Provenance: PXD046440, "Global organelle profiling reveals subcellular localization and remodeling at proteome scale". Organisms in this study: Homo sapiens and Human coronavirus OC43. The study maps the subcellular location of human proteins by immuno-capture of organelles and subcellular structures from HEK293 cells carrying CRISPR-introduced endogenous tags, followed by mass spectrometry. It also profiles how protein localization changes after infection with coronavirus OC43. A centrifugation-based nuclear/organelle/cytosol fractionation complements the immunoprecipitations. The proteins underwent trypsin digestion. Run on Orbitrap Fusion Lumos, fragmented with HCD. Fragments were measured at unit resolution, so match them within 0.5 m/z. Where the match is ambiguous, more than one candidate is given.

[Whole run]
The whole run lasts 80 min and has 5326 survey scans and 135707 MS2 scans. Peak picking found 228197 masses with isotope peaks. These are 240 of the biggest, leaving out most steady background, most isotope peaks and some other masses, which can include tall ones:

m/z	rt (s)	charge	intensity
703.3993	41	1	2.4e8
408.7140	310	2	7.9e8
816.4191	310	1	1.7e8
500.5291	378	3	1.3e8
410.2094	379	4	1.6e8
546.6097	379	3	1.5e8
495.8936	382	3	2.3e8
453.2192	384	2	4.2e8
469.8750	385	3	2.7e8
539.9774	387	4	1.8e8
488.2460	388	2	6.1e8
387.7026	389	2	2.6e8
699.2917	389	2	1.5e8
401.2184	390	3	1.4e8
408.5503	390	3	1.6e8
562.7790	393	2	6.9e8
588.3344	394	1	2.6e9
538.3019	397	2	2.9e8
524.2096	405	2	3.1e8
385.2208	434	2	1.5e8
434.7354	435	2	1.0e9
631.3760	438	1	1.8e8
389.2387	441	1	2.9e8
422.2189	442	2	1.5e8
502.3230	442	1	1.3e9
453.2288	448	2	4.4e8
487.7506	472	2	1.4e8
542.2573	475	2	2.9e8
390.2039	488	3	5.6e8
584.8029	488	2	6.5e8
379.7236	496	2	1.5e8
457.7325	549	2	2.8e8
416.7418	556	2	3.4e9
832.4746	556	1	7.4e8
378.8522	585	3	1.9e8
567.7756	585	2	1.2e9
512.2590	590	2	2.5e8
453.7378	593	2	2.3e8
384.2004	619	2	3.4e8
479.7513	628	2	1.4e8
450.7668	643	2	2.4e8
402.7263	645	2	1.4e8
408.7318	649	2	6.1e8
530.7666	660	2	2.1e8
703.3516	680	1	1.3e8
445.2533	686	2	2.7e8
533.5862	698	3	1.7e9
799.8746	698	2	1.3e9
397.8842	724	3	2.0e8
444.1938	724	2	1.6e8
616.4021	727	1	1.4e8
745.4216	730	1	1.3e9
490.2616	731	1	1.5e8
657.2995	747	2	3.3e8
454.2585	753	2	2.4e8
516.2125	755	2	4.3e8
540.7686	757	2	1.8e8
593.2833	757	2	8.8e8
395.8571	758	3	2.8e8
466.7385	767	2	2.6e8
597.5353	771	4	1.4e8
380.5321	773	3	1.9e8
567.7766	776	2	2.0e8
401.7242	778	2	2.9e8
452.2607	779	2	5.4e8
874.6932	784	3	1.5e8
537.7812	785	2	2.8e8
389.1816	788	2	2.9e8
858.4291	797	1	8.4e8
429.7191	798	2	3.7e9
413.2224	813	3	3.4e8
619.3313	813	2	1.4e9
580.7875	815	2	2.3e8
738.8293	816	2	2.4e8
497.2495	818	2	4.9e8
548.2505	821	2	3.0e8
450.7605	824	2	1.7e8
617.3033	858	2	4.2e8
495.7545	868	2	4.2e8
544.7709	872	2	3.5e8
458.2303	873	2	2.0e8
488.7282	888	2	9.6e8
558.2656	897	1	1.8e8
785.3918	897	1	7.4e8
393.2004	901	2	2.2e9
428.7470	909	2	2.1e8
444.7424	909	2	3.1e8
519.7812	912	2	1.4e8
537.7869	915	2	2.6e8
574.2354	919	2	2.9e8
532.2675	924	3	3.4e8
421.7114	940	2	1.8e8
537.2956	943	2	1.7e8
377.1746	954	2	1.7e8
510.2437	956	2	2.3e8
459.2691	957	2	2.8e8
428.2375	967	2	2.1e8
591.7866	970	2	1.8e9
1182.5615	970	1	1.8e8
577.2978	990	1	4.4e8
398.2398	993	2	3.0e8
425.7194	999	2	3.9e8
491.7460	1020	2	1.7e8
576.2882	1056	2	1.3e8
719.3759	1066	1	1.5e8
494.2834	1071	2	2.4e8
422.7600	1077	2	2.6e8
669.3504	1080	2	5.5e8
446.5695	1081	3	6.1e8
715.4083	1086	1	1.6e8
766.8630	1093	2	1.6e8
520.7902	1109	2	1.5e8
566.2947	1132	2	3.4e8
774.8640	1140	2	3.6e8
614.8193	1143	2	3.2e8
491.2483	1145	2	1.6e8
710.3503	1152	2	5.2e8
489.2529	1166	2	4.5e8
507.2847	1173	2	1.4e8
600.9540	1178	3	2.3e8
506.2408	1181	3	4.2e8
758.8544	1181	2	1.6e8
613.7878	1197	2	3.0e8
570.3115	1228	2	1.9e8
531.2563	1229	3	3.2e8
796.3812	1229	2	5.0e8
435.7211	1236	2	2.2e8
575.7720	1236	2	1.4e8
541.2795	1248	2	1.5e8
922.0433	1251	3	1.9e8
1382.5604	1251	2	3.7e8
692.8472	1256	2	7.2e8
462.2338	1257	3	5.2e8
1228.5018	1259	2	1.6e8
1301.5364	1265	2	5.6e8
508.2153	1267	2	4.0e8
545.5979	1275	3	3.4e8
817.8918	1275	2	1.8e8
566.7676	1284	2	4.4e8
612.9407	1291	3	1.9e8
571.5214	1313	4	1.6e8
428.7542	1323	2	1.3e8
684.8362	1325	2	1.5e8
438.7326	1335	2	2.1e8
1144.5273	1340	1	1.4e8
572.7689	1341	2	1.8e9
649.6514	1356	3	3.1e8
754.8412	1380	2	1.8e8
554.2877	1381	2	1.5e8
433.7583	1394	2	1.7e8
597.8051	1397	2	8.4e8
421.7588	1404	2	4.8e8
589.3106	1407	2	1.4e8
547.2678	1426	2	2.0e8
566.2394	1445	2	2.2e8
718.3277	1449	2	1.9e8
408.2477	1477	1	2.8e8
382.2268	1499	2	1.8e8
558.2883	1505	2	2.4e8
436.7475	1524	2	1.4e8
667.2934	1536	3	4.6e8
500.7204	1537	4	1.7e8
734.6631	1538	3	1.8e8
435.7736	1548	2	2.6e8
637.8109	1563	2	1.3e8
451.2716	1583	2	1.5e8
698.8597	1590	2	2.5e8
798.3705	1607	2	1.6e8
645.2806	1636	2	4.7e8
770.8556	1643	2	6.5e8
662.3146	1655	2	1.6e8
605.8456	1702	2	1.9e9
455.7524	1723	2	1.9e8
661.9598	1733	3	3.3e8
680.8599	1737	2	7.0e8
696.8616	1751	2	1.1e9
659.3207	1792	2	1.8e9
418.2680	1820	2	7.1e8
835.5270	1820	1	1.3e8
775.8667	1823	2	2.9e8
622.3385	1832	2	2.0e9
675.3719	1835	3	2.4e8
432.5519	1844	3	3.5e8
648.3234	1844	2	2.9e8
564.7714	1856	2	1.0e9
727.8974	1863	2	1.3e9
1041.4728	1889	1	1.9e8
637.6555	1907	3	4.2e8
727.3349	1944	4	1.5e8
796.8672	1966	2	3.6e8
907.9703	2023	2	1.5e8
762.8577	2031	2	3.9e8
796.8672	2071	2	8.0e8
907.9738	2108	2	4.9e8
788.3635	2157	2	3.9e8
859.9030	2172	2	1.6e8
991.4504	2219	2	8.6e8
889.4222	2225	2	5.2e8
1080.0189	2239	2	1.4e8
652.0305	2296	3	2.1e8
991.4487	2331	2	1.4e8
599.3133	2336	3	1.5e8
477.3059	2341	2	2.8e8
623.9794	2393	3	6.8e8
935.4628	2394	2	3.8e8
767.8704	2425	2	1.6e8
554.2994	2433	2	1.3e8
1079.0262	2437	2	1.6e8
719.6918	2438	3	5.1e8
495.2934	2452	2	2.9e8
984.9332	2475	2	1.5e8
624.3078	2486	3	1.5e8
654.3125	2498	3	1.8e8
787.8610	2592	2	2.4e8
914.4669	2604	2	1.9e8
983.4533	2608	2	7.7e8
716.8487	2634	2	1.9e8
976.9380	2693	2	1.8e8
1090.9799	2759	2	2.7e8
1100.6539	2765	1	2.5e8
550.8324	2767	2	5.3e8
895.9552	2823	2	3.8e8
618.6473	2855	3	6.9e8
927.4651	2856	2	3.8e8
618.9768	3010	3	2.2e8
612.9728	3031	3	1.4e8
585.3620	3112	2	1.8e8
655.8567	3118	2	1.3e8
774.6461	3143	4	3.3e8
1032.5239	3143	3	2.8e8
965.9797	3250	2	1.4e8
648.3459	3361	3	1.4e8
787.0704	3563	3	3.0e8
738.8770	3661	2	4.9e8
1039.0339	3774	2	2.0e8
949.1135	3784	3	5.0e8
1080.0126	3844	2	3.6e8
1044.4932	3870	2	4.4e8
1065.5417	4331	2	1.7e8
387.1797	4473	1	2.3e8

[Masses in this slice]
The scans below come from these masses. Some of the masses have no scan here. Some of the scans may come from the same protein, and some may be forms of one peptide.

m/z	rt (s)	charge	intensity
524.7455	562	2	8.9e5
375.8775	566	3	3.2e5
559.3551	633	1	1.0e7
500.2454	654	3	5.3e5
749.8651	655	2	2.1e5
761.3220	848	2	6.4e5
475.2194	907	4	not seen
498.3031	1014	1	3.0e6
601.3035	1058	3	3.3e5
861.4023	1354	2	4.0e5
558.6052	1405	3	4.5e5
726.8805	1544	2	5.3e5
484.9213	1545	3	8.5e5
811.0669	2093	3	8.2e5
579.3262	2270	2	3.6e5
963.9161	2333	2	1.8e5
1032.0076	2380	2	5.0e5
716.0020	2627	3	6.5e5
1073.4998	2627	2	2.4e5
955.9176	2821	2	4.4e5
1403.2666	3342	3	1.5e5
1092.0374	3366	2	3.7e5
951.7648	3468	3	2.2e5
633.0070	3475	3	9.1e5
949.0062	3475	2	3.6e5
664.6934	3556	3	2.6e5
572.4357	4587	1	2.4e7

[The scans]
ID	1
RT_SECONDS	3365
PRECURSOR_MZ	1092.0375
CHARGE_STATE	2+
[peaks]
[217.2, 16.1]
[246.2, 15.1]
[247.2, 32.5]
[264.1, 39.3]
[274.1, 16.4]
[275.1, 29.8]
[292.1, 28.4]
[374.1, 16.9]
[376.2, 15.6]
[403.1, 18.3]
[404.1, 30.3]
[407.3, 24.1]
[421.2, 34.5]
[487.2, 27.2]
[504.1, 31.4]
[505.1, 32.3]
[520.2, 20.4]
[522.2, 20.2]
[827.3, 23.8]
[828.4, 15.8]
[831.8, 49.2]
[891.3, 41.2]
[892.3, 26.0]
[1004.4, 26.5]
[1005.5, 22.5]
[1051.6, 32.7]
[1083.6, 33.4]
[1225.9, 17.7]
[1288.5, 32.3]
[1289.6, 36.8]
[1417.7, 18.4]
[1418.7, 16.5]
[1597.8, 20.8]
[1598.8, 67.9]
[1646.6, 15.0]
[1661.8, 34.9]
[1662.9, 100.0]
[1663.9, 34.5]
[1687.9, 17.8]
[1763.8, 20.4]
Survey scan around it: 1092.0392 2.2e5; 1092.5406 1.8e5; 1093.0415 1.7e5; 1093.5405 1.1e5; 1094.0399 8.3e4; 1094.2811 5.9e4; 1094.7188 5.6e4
Peak annotations:
831.8 y14^2
891.3 y7
264.1 a2
1661.8 y14
421.2 b3
505.1 b4-17
1288.5 y11
504.1 b4-18
404.1 b3-17
275.1 b2-17
292.1 b2
1004.4 y8
892.3 y7 M+1
407.3 y3
520.2 y4
522.2 b4
1417.7 y12
403.1 b3-18
1418.7 y12 M+1
274.1 b2-18
1646.6 b14-17
ID: QYETPFEGNLINQEIM(ox)LK
Confidence in the match: firm, 99%
Competing matches: none in contention
Protein: Tyrosine-protein phosphatase non-receptor type 13 (PTPN13, Q12923)

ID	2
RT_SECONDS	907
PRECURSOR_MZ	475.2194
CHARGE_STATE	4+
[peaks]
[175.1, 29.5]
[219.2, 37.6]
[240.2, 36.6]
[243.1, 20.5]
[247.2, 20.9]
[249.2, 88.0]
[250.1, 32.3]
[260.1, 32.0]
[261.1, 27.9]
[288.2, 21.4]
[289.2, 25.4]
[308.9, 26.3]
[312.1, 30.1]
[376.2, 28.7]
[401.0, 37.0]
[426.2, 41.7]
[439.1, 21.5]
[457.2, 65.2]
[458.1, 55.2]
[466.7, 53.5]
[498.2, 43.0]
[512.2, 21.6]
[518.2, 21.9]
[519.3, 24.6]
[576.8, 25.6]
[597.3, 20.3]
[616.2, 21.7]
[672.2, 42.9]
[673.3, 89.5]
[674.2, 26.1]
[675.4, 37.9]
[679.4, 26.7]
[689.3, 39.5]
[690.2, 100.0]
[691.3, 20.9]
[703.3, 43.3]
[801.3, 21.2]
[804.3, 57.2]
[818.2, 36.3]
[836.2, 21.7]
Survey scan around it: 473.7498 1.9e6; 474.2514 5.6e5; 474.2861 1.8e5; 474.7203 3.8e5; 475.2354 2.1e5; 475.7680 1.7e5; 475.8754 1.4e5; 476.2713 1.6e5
Peak annotations:
690.2 b13^2
673.3 y6
703.3 b7
260.1 y4^2
175.1 b2
674.2 y6 M+1
519.3 y4
801.3 y7
ID: SSSPASWSC(cam)FQPGLC(cam)VK
Confidence in the match: good, 90%
Competing matches: none in contention
Protein: Protocadherin gamma-B4 (PCDHGB4, Q9UN71)

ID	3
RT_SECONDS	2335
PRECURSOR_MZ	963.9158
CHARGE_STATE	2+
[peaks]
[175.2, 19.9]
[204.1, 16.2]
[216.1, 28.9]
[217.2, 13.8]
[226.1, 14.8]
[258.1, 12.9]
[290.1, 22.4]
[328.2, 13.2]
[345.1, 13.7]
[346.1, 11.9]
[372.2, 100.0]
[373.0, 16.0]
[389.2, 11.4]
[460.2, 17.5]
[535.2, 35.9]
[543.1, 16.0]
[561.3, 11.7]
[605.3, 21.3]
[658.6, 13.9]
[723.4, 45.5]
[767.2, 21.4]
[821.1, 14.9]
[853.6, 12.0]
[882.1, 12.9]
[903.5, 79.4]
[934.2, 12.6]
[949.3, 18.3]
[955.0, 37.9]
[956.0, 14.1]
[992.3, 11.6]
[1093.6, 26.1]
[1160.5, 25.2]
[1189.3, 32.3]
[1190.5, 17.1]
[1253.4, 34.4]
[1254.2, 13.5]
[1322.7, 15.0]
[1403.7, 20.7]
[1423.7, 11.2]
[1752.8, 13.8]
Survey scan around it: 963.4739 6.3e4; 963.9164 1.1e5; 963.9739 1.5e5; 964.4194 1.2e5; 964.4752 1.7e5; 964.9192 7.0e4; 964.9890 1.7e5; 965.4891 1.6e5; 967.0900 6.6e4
Peak annotations:
372.2 y3
955.0 parent-18^2
535.2 y4
1253.4 y9
216.1 b2
1093.6 y8
460.2 b4
373.0 y3 M+1
543.1 b5-18
1752.8 a14
345.1 b3
1254.2 y9 M+1
328.2 b3-17
258.1 y2-17
561.3 b5
992.3 y7
ID: SQEDTIC(cam)TM(ox)FYYPQK
Confidence in the match: firm, 99%
Competing matches: none in contention
Protein: Tyrosine-protein phosphatase non-receptor type 13 (PTPN13, Q12923)

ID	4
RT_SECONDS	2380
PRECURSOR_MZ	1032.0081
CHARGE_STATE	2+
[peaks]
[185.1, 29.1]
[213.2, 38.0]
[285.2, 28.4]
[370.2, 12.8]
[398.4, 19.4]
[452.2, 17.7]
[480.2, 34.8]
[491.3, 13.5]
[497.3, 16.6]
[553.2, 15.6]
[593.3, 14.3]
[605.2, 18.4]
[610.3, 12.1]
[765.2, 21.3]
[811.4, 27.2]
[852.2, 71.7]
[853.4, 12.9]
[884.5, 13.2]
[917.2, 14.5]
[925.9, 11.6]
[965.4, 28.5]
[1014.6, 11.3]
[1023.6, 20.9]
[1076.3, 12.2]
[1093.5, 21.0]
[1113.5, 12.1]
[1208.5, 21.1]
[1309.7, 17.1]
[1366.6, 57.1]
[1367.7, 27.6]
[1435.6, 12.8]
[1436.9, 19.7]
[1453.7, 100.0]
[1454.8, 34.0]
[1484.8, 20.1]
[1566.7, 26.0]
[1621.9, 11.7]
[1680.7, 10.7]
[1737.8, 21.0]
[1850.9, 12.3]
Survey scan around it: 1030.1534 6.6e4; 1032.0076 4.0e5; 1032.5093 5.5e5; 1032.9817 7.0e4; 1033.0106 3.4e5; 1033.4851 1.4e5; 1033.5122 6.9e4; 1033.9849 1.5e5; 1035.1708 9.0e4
Peak annotations:
1453.7 y13
852.2 y7
1366.6 y12
213.2 b2
480.2 b5-17
1454.8 y13 M+1
185.1 a2
965.4 y8
1367.7 y12 M+1
1566.7 y14
765.2 y6
1208.5 y10
1093.5 y9
1737.8 y16
605.2 y5
1309.7 y11
497.3 b5
593.3 b6-17
491.3 y4
853.4 y7 M+1
1435.6 y13-18
1850.9 y17
610.3 b6
925.9 y17^2
1680.7 y15
ID: LVLGNLSGTDQLSC(cam)NSEQK
Confidence in the match: firm, 99%
Competing matches: none in contention
Protein: Tyrosine-protein phosphatase non-receptor type 13 (PTPN13, Q12923)

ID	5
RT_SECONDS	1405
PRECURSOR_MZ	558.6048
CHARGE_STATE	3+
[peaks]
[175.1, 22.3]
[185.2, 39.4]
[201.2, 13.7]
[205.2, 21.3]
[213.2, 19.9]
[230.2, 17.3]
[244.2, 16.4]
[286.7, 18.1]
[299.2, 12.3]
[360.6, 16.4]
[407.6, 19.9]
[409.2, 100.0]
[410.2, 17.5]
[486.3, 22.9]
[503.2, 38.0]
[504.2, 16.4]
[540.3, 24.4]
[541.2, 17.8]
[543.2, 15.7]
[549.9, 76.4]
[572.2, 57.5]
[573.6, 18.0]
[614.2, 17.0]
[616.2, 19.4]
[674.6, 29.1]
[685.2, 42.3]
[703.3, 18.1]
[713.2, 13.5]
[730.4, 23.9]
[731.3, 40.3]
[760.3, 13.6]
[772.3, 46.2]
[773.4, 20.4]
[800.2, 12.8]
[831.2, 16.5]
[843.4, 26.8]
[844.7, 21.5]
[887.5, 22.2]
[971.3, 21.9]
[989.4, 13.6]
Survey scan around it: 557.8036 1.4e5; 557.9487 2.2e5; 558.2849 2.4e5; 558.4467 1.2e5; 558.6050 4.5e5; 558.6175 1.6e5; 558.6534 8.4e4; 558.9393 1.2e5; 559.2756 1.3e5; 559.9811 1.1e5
Peak annotations:
409.2 y3
572.2 y4
772.3 y6
685.2 y5
503.2 b4
843.4 y7
486.3 y8^2 or b9-18^2
175.1 y1
971.3 b9-18 or y8
205.2 y3^2
773.4 y6 M+1
616.2 b5
703.3 b6
286.7 y4^2
410.2 y3 M+1
831.2 b7
504.2 b4 M+1
543.2 b10-17^2 or b10-18^2
989.4 b9
ID: SYHDLSQASLYPHR
Confidence in the match: firm, 99%
Competing matches: none in contention
Protein: Tyrosine-protein phosphatase non-receptor type 13 (PTPN13, Q12923)

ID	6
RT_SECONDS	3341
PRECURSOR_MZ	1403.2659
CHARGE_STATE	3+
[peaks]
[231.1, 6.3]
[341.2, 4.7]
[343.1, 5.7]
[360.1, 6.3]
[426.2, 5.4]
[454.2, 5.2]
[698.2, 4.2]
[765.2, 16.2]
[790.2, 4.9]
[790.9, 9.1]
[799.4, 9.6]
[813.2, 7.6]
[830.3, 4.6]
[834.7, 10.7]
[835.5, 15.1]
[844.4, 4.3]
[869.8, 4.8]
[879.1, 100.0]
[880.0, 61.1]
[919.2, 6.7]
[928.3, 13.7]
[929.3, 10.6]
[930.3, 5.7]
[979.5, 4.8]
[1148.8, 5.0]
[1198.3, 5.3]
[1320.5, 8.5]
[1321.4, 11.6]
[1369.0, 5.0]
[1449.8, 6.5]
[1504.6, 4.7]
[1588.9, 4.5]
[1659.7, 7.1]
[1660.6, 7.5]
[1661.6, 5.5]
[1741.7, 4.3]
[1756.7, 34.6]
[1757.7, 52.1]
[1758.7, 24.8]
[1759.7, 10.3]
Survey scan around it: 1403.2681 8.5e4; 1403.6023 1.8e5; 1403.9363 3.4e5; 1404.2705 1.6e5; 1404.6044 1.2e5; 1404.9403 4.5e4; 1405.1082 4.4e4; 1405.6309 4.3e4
Peak annotations: nothing assigned
ID: unassigned

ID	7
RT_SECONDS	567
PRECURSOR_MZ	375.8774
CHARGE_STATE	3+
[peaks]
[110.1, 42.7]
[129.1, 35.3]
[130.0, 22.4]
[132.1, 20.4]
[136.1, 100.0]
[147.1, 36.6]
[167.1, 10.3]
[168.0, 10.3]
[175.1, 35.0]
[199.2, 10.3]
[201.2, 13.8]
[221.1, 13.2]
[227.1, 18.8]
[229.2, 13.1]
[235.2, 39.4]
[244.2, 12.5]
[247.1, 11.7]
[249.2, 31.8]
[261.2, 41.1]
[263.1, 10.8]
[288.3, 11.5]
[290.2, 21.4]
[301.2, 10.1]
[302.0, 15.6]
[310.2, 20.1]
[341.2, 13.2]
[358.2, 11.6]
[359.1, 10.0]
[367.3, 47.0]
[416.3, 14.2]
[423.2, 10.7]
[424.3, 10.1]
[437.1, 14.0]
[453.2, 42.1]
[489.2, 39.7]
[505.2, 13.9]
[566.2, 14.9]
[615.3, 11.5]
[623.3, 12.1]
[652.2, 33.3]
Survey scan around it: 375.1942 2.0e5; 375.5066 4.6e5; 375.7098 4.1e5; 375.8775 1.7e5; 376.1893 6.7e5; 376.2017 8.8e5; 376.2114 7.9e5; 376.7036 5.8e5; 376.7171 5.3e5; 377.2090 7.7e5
Peak annotations: nothing assigned
ID: none found

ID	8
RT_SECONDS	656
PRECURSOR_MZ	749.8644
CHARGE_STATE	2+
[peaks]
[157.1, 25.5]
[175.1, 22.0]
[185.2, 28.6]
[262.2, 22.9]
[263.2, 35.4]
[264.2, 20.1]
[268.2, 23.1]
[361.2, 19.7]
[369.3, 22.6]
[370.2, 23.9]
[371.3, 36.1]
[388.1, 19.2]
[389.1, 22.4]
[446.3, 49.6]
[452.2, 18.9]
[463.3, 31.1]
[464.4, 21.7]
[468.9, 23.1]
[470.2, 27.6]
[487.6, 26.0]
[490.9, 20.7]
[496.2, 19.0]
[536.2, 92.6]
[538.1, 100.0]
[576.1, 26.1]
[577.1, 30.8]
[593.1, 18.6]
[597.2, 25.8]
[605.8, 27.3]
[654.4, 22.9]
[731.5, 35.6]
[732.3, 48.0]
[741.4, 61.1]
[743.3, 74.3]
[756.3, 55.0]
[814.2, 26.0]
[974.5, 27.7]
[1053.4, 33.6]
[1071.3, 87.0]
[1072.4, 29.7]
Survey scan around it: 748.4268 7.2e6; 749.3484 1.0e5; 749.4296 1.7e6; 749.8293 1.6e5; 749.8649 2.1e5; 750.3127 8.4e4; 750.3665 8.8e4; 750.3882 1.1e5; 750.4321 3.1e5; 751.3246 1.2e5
Peak annotations:
743.3 y7
756.3 b8
446.3 y4
1053.4 b11
157.1 y1-18
262.2 y2
175.1 y1
ID: RVGPSSGDAPEPSSR
Confidence in the match: good, 90%
Competing matches: none in contention
Protein: Leucine zipper protein 1 (LUZP1, Q86V48)

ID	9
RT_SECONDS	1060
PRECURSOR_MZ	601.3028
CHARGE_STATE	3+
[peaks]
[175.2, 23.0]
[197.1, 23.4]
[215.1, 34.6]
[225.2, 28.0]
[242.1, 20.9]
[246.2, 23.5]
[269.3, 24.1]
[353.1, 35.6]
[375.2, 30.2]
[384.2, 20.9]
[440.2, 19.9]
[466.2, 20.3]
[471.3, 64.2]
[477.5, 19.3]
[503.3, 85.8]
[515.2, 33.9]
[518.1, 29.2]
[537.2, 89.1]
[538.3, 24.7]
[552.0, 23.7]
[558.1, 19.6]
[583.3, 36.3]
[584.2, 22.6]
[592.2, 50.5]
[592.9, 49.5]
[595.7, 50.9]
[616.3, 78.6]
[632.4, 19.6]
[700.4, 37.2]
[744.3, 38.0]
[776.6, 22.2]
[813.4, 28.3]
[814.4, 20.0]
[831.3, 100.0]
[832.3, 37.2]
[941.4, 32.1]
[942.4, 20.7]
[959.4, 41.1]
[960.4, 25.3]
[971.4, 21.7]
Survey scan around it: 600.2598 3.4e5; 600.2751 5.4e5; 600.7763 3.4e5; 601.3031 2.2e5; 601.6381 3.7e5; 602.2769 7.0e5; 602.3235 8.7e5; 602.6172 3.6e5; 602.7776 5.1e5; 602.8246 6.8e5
Against scan 5, this peptide measures about 128.09 Da heavier. Shared peaks include scan 5's b4, b5 and b7. Shifted by that mass, divided by the ion's charge: scan 5's y3 to 537.2 (y4 here), y3^2 to 269.3 (y4^2 here), y4 to 700.4 (y5 here), y5 to 813.4 (y6 here).
Peak annotations:
831.3 b7
537.2 y4
503.3 b4
616.3 b5
595.7 parent-18^3
700.4 y5
832.3 b7 M+1
518.1 y13^3
813.4 y6
538.3 y4 M+1
269.3 y4^2
552.0 b10^2
776.6 y13^2
971.4 y8 or b9-18
440.2 y3
ID: SYHDLSQASLYPHRK
Confidence in the match: firm, 99%
Competing matches: none in contention
Protein: Tyrosine-protein phosphatase non-receptor type 13 (PTPN13, Q12923)

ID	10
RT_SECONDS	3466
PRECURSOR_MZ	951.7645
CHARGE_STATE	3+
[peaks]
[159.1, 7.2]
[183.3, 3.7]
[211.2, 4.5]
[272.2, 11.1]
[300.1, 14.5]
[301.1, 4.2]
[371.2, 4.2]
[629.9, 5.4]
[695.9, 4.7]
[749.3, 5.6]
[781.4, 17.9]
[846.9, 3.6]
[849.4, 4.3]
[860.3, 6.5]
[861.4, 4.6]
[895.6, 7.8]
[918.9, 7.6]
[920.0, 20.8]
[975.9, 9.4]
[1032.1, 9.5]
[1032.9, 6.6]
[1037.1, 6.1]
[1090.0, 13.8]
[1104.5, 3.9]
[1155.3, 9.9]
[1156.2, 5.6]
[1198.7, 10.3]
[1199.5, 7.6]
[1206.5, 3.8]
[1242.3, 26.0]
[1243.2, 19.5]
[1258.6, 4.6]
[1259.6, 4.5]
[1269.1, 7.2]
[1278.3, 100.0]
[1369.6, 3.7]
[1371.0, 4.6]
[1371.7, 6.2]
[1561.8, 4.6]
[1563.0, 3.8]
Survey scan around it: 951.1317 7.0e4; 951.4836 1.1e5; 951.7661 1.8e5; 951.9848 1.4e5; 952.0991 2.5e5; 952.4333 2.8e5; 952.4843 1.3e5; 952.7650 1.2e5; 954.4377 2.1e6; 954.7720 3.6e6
Peak annotations:
1242.3 y22^2
300.1 b2
272.2 a2
1198.7 y21^2
1155.3 y20^2
1032.1 y18^2
918.9 y16^2
159.1 W immonium
1258.6 b23^2
1371.0 y24^2
371.2 b3
ID: IWASSMDLLC(cam)TADRDFSSGETATYR
Confidence in the match: good, 90%
Competing matches: none in contention
Protein: Tyrosine-protein phosphatase non-receptor type 13 (PTPN13, Q12923)

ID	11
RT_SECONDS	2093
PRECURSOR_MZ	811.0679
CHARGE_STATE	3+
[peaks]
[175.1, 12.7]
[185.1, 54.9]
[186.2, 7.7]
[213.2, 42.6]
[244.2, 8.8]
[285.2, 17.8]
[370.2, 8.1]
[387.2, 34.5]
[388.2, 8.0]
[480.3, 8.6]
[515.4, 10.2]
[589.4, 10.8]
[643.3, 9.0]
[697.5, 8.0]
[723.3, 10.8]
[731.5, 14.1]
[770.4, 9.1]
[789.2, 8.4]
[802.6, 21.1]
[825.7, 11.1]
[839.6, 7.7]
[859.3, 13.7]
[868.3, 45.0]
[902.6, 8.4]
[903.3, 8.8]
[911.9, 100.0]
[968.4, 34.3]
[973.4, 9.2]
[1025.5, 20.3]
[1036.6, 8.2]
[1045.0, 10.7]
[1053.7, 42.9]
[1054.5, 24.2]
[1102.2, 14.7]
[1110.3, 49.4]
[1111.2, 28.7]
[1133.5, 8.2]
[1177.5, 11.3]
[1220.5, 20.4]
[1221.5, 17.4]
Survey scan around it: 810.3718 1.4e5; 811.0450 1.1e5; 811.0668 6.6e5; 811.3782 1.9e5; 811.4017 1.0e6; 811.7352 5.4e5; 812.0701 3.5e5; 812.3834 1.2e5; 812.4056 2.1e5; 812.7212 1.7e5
Compared with scan 4, this peptide measures about 368.18 Da heavier. Recurring here: that scan's b2. Shifted by that mass, divided by the ion's charge: scan 4's y5 to 973.4 (y8 here), y6 to 1133.5 (y9 here), y7 to 1220.5 (y10 here), y17^2 to 1110.3 (y20^2 here).
Peak annotations:
911.9 y16^2
185.1 a2
1110.3 y20^2
868.3 y15^2
1053.7 y19^2
213.2 b2
387.2 y3
968.4 y17^2
1220.5 y10
1221.5 y10 M+1
731.5 y12^2
175.1 y1
515.4 y4
973.4 y8
643.3 y5
480.3 b5-17
789.2 y13^2
902.6 y16-18^2
1133.5 y9
370.2 y3-17
388.2 y3 M+1
697.5 b7
839.6 y14^2
ID: LVLGNLSGTDQLSC(cam)NSEQKPDR
Confidence in the match: firm, 99%
Competing matches: none in contention
Protein: Tyrosine-protein phosphatase non-receptor type 13 (PTPN13, Q12923)

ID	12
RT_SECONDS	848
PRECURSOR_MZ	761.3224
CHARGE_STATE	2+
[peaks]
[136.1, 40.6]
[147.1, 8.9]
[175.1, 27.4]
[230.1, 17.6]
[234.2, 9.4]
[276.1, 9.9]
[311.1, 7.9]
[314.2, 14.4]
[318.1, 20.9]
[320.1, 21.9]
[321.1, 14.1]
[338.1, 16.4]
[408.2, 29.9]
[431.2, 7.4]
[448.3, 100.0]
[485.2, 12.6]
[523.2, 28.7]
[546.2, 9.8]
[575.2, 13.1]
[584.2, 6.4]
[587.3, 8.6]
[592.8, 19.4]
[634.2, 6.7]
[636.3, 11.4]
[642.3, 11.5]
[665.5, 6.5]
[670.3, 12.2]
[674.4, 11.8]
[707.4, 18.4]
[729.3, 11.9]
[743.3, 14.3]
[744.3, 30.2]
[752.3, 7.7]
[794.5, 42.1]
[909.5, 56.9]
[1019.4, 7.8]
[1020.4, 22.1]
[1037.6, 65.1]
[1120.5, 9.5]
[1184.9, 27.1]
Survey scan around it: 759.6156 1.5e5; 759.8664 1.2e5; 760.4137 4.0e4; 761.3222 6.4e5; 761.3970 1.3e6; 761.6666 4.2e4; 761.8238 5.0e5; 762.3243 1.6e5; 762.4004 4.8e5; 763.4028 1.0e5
Peak annotations:
1037.6 y10
909.5 y9
794.5 y8
136.1 Y immonium
408.2 y4
523.2 y5
175.1 b2
320.1 b3-18
592.8 y11^2
707.4 y7
338.1 b3
485.2 b4
674.4 y12^2
636.3 y6
234.2 y2
147.1 a2 or y1
1019.4 y10-18
752.3 parent-18^2
665.5 y12-18^2
ID: SSYM(ox)QDSAIDSSSK
Confidence in the match: firm, 99%
Competing matches: none in contention
Protein: Tyrosine-protein phosphatase non-receptor type 13 (PTPN13, Q12923)

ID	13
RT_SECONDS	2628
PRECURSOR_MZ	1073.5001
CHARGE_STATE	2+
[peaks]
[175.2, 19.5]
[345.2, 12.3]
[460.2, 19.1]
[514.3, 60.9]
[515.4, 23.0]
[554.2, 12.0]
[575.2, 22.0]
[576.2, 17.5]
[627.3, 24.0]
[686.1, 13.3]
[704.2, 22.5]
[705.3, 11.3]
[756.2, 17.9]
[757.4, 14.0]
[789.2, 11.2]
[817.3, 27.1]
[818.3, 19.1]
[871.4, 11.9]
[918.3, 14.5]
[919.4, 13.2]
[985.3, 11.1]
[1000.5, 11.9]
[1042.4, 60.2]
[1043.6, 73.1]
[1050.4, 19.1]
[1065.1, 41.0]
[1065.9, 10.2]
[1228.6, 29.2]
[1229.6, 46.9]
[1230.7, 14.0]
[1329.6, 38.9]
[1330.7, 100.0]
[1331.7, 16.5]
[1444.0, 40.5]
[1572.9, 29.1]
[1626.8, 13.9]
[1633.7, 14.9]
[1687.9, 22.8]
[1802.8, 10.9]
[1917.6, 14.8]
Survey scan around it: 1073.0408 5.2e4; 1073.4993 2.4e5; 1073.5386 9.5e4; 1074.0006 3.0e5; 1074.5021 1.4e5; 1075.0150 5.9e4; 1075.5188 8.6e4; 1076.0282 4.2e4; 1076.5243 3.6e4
Peak annotations:
514.3 y4
1042.4 y9
1329.6 y11
1228.6 y10
817.3 b7
627.3 y5
515.4 y4 M+1
704.2 b6
575.2 b5
175.2 y1
460.2 b4
756.2 y6
918.3 b8
345.2 b3
1000.5 y17-18^2
871.4 y7
705.3 b6 M+1
789.2 a7
985.3 y8
ID: KTDDDEITWGNDELPIER
Confidence in the match: firm, 99%
Competing matches: none in contention
Protein: Tyrosine-protein phosphatase non-receptor type 13 (PTPN13, Q12923)

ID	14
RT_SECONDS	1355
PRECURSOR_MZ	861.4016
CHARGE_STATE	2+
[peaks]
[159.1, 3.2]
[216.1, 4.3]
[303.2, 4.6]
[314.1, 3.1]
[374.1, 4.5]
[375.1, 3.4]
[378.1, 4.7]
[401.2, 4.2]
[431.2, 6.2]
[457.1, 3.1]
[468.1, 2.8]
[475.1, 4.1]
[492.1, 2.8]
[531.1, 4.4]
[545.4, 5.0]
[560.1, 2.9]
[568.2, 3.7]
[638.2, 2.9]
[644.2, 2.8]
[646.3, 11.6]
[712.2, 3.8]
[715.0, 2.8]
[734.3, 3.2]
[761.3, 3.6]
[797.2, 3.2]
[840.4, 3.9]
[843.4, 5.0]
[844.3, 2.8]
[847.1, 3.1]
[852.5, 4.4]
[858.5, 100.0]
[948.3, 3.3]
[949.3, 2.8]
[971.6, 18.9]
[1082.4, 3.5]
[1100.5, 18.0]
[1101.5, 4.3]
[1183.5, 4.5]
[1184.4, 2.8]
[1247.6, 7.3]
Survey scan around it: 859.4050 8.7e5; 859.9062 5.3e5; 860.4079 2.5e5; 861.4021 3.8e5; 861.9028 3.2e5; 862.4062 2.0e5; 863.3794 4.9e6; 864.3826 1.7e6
Peak annotations:
858.5 y9
971.6 y10
1100.5 y11
646.3 y7
1247.6 y12
431.2 y5
545.4 y6
303.2 y3
852.5 parent-18^2
1101.5 y11 M+1
475.1 b5
840.4 y9-18
761.3 y8
1082.4 y11-18
159.1 b2
734.3 b7-17
457.1 b5-18
ID: ASTNTM(ox)ELPDTNGAGVK
Confidence in the match: firm, 99%
Competing matches: none in contention
Protein: Leucine zipper protein 1 (LUZP1, Q86V48)

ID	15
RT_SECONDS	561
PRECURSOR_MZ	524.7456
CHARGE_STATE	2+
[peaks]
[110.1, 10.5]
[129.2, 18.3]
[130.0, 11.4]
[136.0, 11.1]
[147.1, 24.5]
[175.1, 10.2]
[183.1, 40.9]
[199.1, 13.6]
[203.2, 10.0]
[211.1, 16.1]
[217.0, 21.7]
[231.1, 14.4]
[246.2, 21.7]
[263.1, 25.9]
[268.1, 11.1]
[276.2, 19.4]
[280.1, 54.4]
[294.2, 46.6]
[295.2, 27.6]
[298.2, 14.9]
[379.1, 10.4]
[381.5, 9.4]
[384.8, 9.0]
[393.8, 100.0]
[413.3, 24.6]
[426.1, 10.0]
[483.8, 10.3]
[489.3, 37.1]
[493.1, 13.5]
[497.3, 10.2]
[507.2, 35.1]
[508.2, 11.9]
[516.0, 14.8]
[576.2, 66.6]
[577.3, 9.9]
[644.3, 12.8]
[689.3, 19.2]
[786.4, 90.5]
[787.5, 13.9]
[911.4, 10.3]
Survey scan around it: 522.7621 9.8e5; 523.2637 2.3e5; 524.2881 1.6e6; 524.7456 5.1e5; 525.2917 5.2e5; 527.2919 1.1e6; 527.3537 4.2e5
Peak annotations:
393.8 y6^2
786.4 y6
576.2 y4
263.1 b2
413.3 y3
276.2 y2
689.3 y5
516.0 parent-18^2
787.5 y6 M+1
136.0 Y immonium
110.1 H immonium
175.1 y1
577.3 y4 M+1
ID: M(ox)DPIYHTR
Confidence in the match: firm, 99%
Competing matches: none in contention
Protein: Tyrosine-protein phosphatase non-receptor type 13 (PTPN13, Q12923)

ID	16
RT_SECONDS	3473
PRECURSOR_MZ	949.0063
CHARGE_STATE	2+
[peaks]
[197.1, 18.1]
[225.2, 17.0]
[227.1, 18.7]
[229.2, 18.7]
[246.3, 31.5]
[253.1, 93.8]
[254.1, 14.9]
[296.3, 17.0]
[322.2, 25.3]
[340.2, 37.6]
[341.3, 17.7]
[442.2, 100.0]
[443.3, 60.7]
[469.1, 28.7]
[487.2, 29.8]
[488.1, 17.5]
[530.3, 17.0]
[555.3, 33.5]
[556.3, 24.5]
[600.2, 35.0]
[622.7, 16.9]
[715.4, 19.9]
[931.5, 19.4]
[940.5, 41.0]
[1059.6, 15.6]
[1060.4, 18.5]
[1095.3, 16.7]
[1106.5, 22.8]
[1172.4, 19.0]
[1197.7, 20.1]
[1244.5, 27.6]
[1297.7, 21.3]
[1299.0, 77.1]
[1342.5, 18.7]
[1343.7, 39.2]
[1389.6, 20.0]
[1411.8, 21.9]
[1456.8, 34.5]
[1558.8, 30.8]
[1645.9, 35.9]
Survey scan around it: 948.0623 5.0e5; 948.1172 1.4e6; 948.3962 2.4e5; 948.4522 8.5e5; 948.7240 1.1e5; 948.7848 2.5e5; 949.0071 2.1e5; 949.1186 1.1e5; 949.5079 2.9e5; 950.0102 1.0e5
Peak annotations:
442.2 y4
253.1 b2
340.2 b3
600.2 b5
555.3 y5
246.3 y2
487.2 b4
469.1 b4-18
322.2 b3-18
1297.7 y12
1172.4 b10
229.2 y2-17
1342.5 b12
530.3 b9^2
225.2 a2
1059.6 b9
ID: DHSFLTNDELAVLPVVK
Confidence in the match: firm, 99%
Competing matches: none in contention
Protein: Tyrosine-protein phosphatase non-receptor type 13 (PTPN13, Q12923)

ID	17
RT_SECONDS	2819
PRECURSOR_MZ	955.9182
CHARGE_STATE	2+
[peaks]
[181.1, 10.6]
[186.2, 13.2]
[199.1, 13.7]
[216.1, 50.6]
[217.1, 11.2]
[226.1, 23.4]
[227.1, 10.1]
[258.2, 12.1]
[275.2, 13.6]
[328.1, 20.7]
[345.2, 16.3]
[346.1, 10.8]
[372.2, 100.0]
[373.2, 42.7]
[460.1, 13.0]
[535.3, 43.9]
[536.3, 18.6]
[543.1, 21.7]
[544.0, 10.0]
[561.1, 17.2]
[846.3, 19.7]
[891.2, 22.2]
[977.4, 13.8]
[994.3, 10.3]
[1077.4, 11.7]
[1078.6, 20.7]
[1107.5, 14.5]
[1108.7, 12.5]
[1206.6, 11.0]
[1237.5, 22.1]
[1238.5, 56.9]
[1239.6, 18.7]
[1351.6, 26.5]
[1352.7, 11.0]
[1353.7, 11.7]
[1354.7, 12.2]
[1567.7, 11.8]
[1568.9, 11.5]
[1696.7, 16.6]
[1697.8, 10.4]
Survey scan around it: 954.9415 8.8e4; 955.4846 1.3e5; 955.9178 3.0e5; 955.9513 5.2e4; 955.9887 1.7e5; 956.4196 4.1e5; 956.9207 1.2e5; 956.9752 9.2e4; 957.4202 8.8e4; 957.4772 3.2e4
Relative to scan 3, this peptide measures about 16.00 Da lighter. Recurring here: that scan's b2, b3, b4, b5, y3 and y4. Moved by the same mass: scan 3's y8 to 1077.4, y9 to 1237.5.
Peak annotations:
372.2 y3
216.1 b2
535.3 y4
1237.5 y9
543.1 b5-18
328.1 b3-17
536.3 y4 M+1
561.1 b5
345.2 b3
199.1 b2-17
275.2 y2
460.1 b4
258.2 y2-17
1077.4 y8
544.0 b5-18 M+1
ID: SQEDTIC(cam)TMFYYPQK
Confidence in the match: firm, 99%
Competing matches: none in contention
Protein: Tyrosine-protein phosphatase non-receptor type 13 (PTPN13, Q12923)

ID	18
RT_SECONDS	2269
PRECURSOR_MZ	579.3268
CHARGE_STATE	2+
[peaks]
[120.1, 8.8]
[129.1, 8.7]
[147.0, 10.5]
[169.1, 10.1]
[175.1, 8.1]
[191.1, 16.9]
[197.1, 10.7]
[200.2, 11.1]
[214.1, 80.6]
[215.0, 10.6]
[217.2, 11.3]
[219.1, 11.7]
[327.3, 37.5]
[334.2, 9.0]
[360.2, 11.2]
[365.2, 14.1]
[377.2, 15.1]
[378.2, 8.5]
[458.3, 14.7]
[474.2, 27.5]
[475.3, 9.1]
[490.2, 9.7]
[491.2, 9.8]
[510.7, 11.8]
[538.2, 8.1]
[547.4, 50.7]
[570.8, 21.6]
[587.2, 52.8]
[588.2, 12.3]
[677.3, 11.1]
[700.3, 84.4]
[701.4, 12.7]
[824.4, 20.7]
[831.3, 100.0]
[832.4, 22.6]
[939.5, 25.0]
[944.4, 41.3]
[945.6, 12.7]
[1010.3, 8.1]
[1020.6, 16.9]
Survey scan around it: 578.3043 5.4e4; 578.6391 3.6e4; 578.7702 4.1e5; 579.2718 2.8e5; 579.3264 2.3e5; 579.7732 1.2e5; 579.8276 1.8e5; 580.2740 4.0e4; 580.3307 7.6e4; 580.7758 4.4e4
Peak annotations:
831.3 y7
700.3 y6
214.1 b2
587.2 y5
944.4 y8
327.3 b3
474.2 y4
832.4 y7 M+1
458.3 b4
701.4 y6 M+1
945.6 y8 M+1
588.2 y5 M+1
360.2 y3
197.1 b2-17
475.3 y4 M+1
175.1 y1
ID: VNIMLLNGQR
Confidence in the match: firm, 99%
Competing matches: none in contention
Protein: Tyrosine-protein phosphatase non-receptor type 13 (PTPN13, Q12923)

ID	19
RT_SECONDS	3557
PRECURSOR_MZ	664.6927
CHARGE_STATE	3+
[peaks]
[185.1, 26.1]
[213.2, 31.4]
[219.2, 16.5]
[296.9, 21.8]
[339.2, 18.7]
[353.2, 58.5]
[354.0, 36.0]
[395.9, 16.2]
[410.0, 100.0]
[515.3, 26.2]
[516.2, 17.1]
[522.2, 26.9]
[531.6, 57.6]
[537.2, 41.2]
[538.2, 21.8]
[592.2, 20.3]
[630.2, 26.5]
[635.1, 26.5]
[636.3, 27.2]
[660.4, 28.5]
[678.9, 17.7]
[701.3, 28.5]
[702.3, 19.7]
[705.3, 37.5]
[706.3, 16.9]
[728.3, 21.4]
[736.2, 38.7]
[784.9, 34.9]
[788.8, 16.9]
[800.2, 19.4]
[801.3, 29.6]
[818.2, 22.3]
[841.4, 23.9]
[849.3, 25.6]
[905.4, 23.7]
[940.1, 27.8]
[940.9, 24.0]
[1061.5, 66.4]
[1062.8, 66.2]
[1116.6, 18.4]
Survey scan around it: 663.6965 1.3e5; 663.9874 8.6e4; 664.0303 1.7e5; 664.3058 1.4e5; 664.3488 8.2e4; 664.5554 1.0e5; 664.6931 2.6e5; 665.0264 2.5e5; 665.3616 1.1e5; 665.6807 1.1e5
Peak annotations:
410.0 b7^2
1061.5 y9
353.2 b6^2
531.6 y9^2
736.2 y6
705.3 b6
940.1 y16^2
522.2 y4
635.1 y5
515.3 b9^2
849.3 y7
818.2 y14^2 or b7
706.3 b6 M+1
ID: IPM(ox)LPHLLPDITLTC(cam)NK
Confidence in the match: firm, 99%
Competing matches: none in contention
Protein: Tyrosine-protein phosphatase non-receptor type 13 (PTPN13, Q12923)

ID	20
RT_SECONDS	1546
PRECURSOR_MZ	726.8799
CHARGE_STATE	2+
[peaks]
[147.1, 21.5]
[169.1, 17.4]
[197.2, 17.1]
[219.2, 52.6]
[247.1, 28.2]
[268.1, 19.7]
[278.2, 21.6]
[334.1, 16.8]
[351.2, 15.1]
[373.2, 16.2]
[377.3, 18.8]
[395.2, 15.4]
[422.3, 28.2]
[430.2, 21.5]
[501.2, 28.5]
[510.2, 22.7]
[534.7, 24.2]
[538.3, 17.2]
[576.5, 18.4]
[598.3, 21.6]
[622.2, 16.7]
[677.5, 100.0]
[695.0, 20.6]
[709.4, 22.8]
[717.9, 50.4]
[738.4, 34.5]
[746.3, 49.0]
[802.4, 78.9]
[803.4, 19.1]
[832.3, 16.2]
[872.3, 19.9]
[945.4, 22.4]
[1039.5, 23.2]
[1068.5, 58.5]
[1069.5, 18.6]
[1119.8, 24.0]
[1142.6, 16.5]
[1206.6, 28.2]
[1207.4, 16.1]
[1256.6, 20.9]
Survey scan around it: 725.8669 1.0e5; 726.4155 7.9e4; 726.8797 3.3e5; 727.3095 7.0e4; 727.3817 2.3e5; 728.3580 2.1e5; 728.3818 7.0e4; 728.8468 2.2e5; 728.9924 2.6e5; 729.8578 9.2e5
Peak annotations:
677.5 y12^2
1068.5 y9
717.9 parent-18^2
534.7 y9^2
278.2 y2
147.1 y1
1256.6 y11
872.3 y7
1069.5 y9 M+1
576.5 y10-18^2
169.1 a2
197.2 b2
622.2 y5
ID: VPSTPVHLTNEMK
Confidence in the match: firm, 99%
Competing matches: none in contention
Protein: Tyrosine-protein phosphatase non-receptor type 13 (PTPN13, Q12923)

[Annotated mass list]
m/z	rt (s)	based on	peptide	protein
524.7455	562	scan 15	M(ox)DPIYHTR	PTPN13
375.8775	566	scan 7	no label	-
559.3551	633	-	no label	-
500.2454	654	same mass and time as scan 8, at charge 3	RVGPSSGDAPEPSSR	LUZP1
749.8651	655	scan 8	RVGPSSGDAPEPSSR	LUZP1
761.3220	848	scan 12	SSYM(ox)QDSAIDSSSK	PTPN13
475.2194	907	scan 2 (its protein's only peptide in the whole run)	SSSPASWSC(cam)FQPGLC(cam)VK	PCDHGB4 (rests on one peptide)
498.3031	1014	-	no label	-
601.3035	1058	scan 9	SYHDLSQASLYPHRK	PTPN13
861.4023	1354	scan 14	ASTNTM(ox)ELPDTNGAGVK	LUZP1
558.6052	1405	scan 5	SYHDLSQASLYPHR	PTPN13
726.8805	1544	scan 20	VPSTPVHLTNEMK	PTPN13
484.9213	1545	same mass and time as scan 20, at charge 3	VPSTPVHLTNEMK	PTPN13
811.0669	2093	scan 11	LVLGNLSGTDQLSC(cam)NSEQKPDR	PTPN13
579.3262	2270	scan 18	VNIMLLNGQR	PTPN13
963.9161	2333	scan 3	SQEDTIC(cam)TM(ox)FYYPQK	PTPN13
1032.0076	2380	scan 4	LVLGNLSGTDQLSC(cam)NSEQK	PTPN13
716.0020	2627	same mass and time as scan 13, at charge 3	KTDDDEITWGNDELPIER	PTPN13
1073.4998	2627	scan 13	KTDDDEITWGNDELPIER	PTPN13
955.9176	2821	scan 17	SQEDTIC(cam)TMFYYPQK	PTPN13
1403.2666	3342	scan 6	no label	-
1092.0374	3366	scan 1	QYETPFEGNLINQEIM(ox)LK	PTPN13
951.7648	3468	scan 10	IWASSMDLLC(cam)TADRDFSSGETATYR	PTPN13
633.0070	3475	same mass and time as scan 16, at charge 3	DHSFLTNDELAVLPVVK	PTPN13
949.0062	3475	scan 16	DHSFLTNDELAVLPVVK	PTPN13
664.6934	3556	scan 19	IPM(ox)LPHLLPDITLTC(cam)NK	PTPN13
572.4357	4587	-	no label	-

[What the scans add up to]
- Scans 1, 3, 4, 5, 9, 10, 11, 12, 13, 15, 16, 17, 18, 19 and 20: 14 peptides of Tyrosine-protein phosphatase non-receptor type 13 (PTPN13, Q12923). These scans cover residues 175-196, 298-322, 359-366, 464-481, 574-583, 969-983, 1185-1197, 1203-1216, 1699-1713, 1874-1890, 2143-2160 and 2169-2185 of its 2485 residues.
- Scans 8 and 14: 2 peptides of Leucine zipper protein 1 (LUZP1, Q86V48). These scans cover residues 723-739 and 977-991 of its 1076 residues.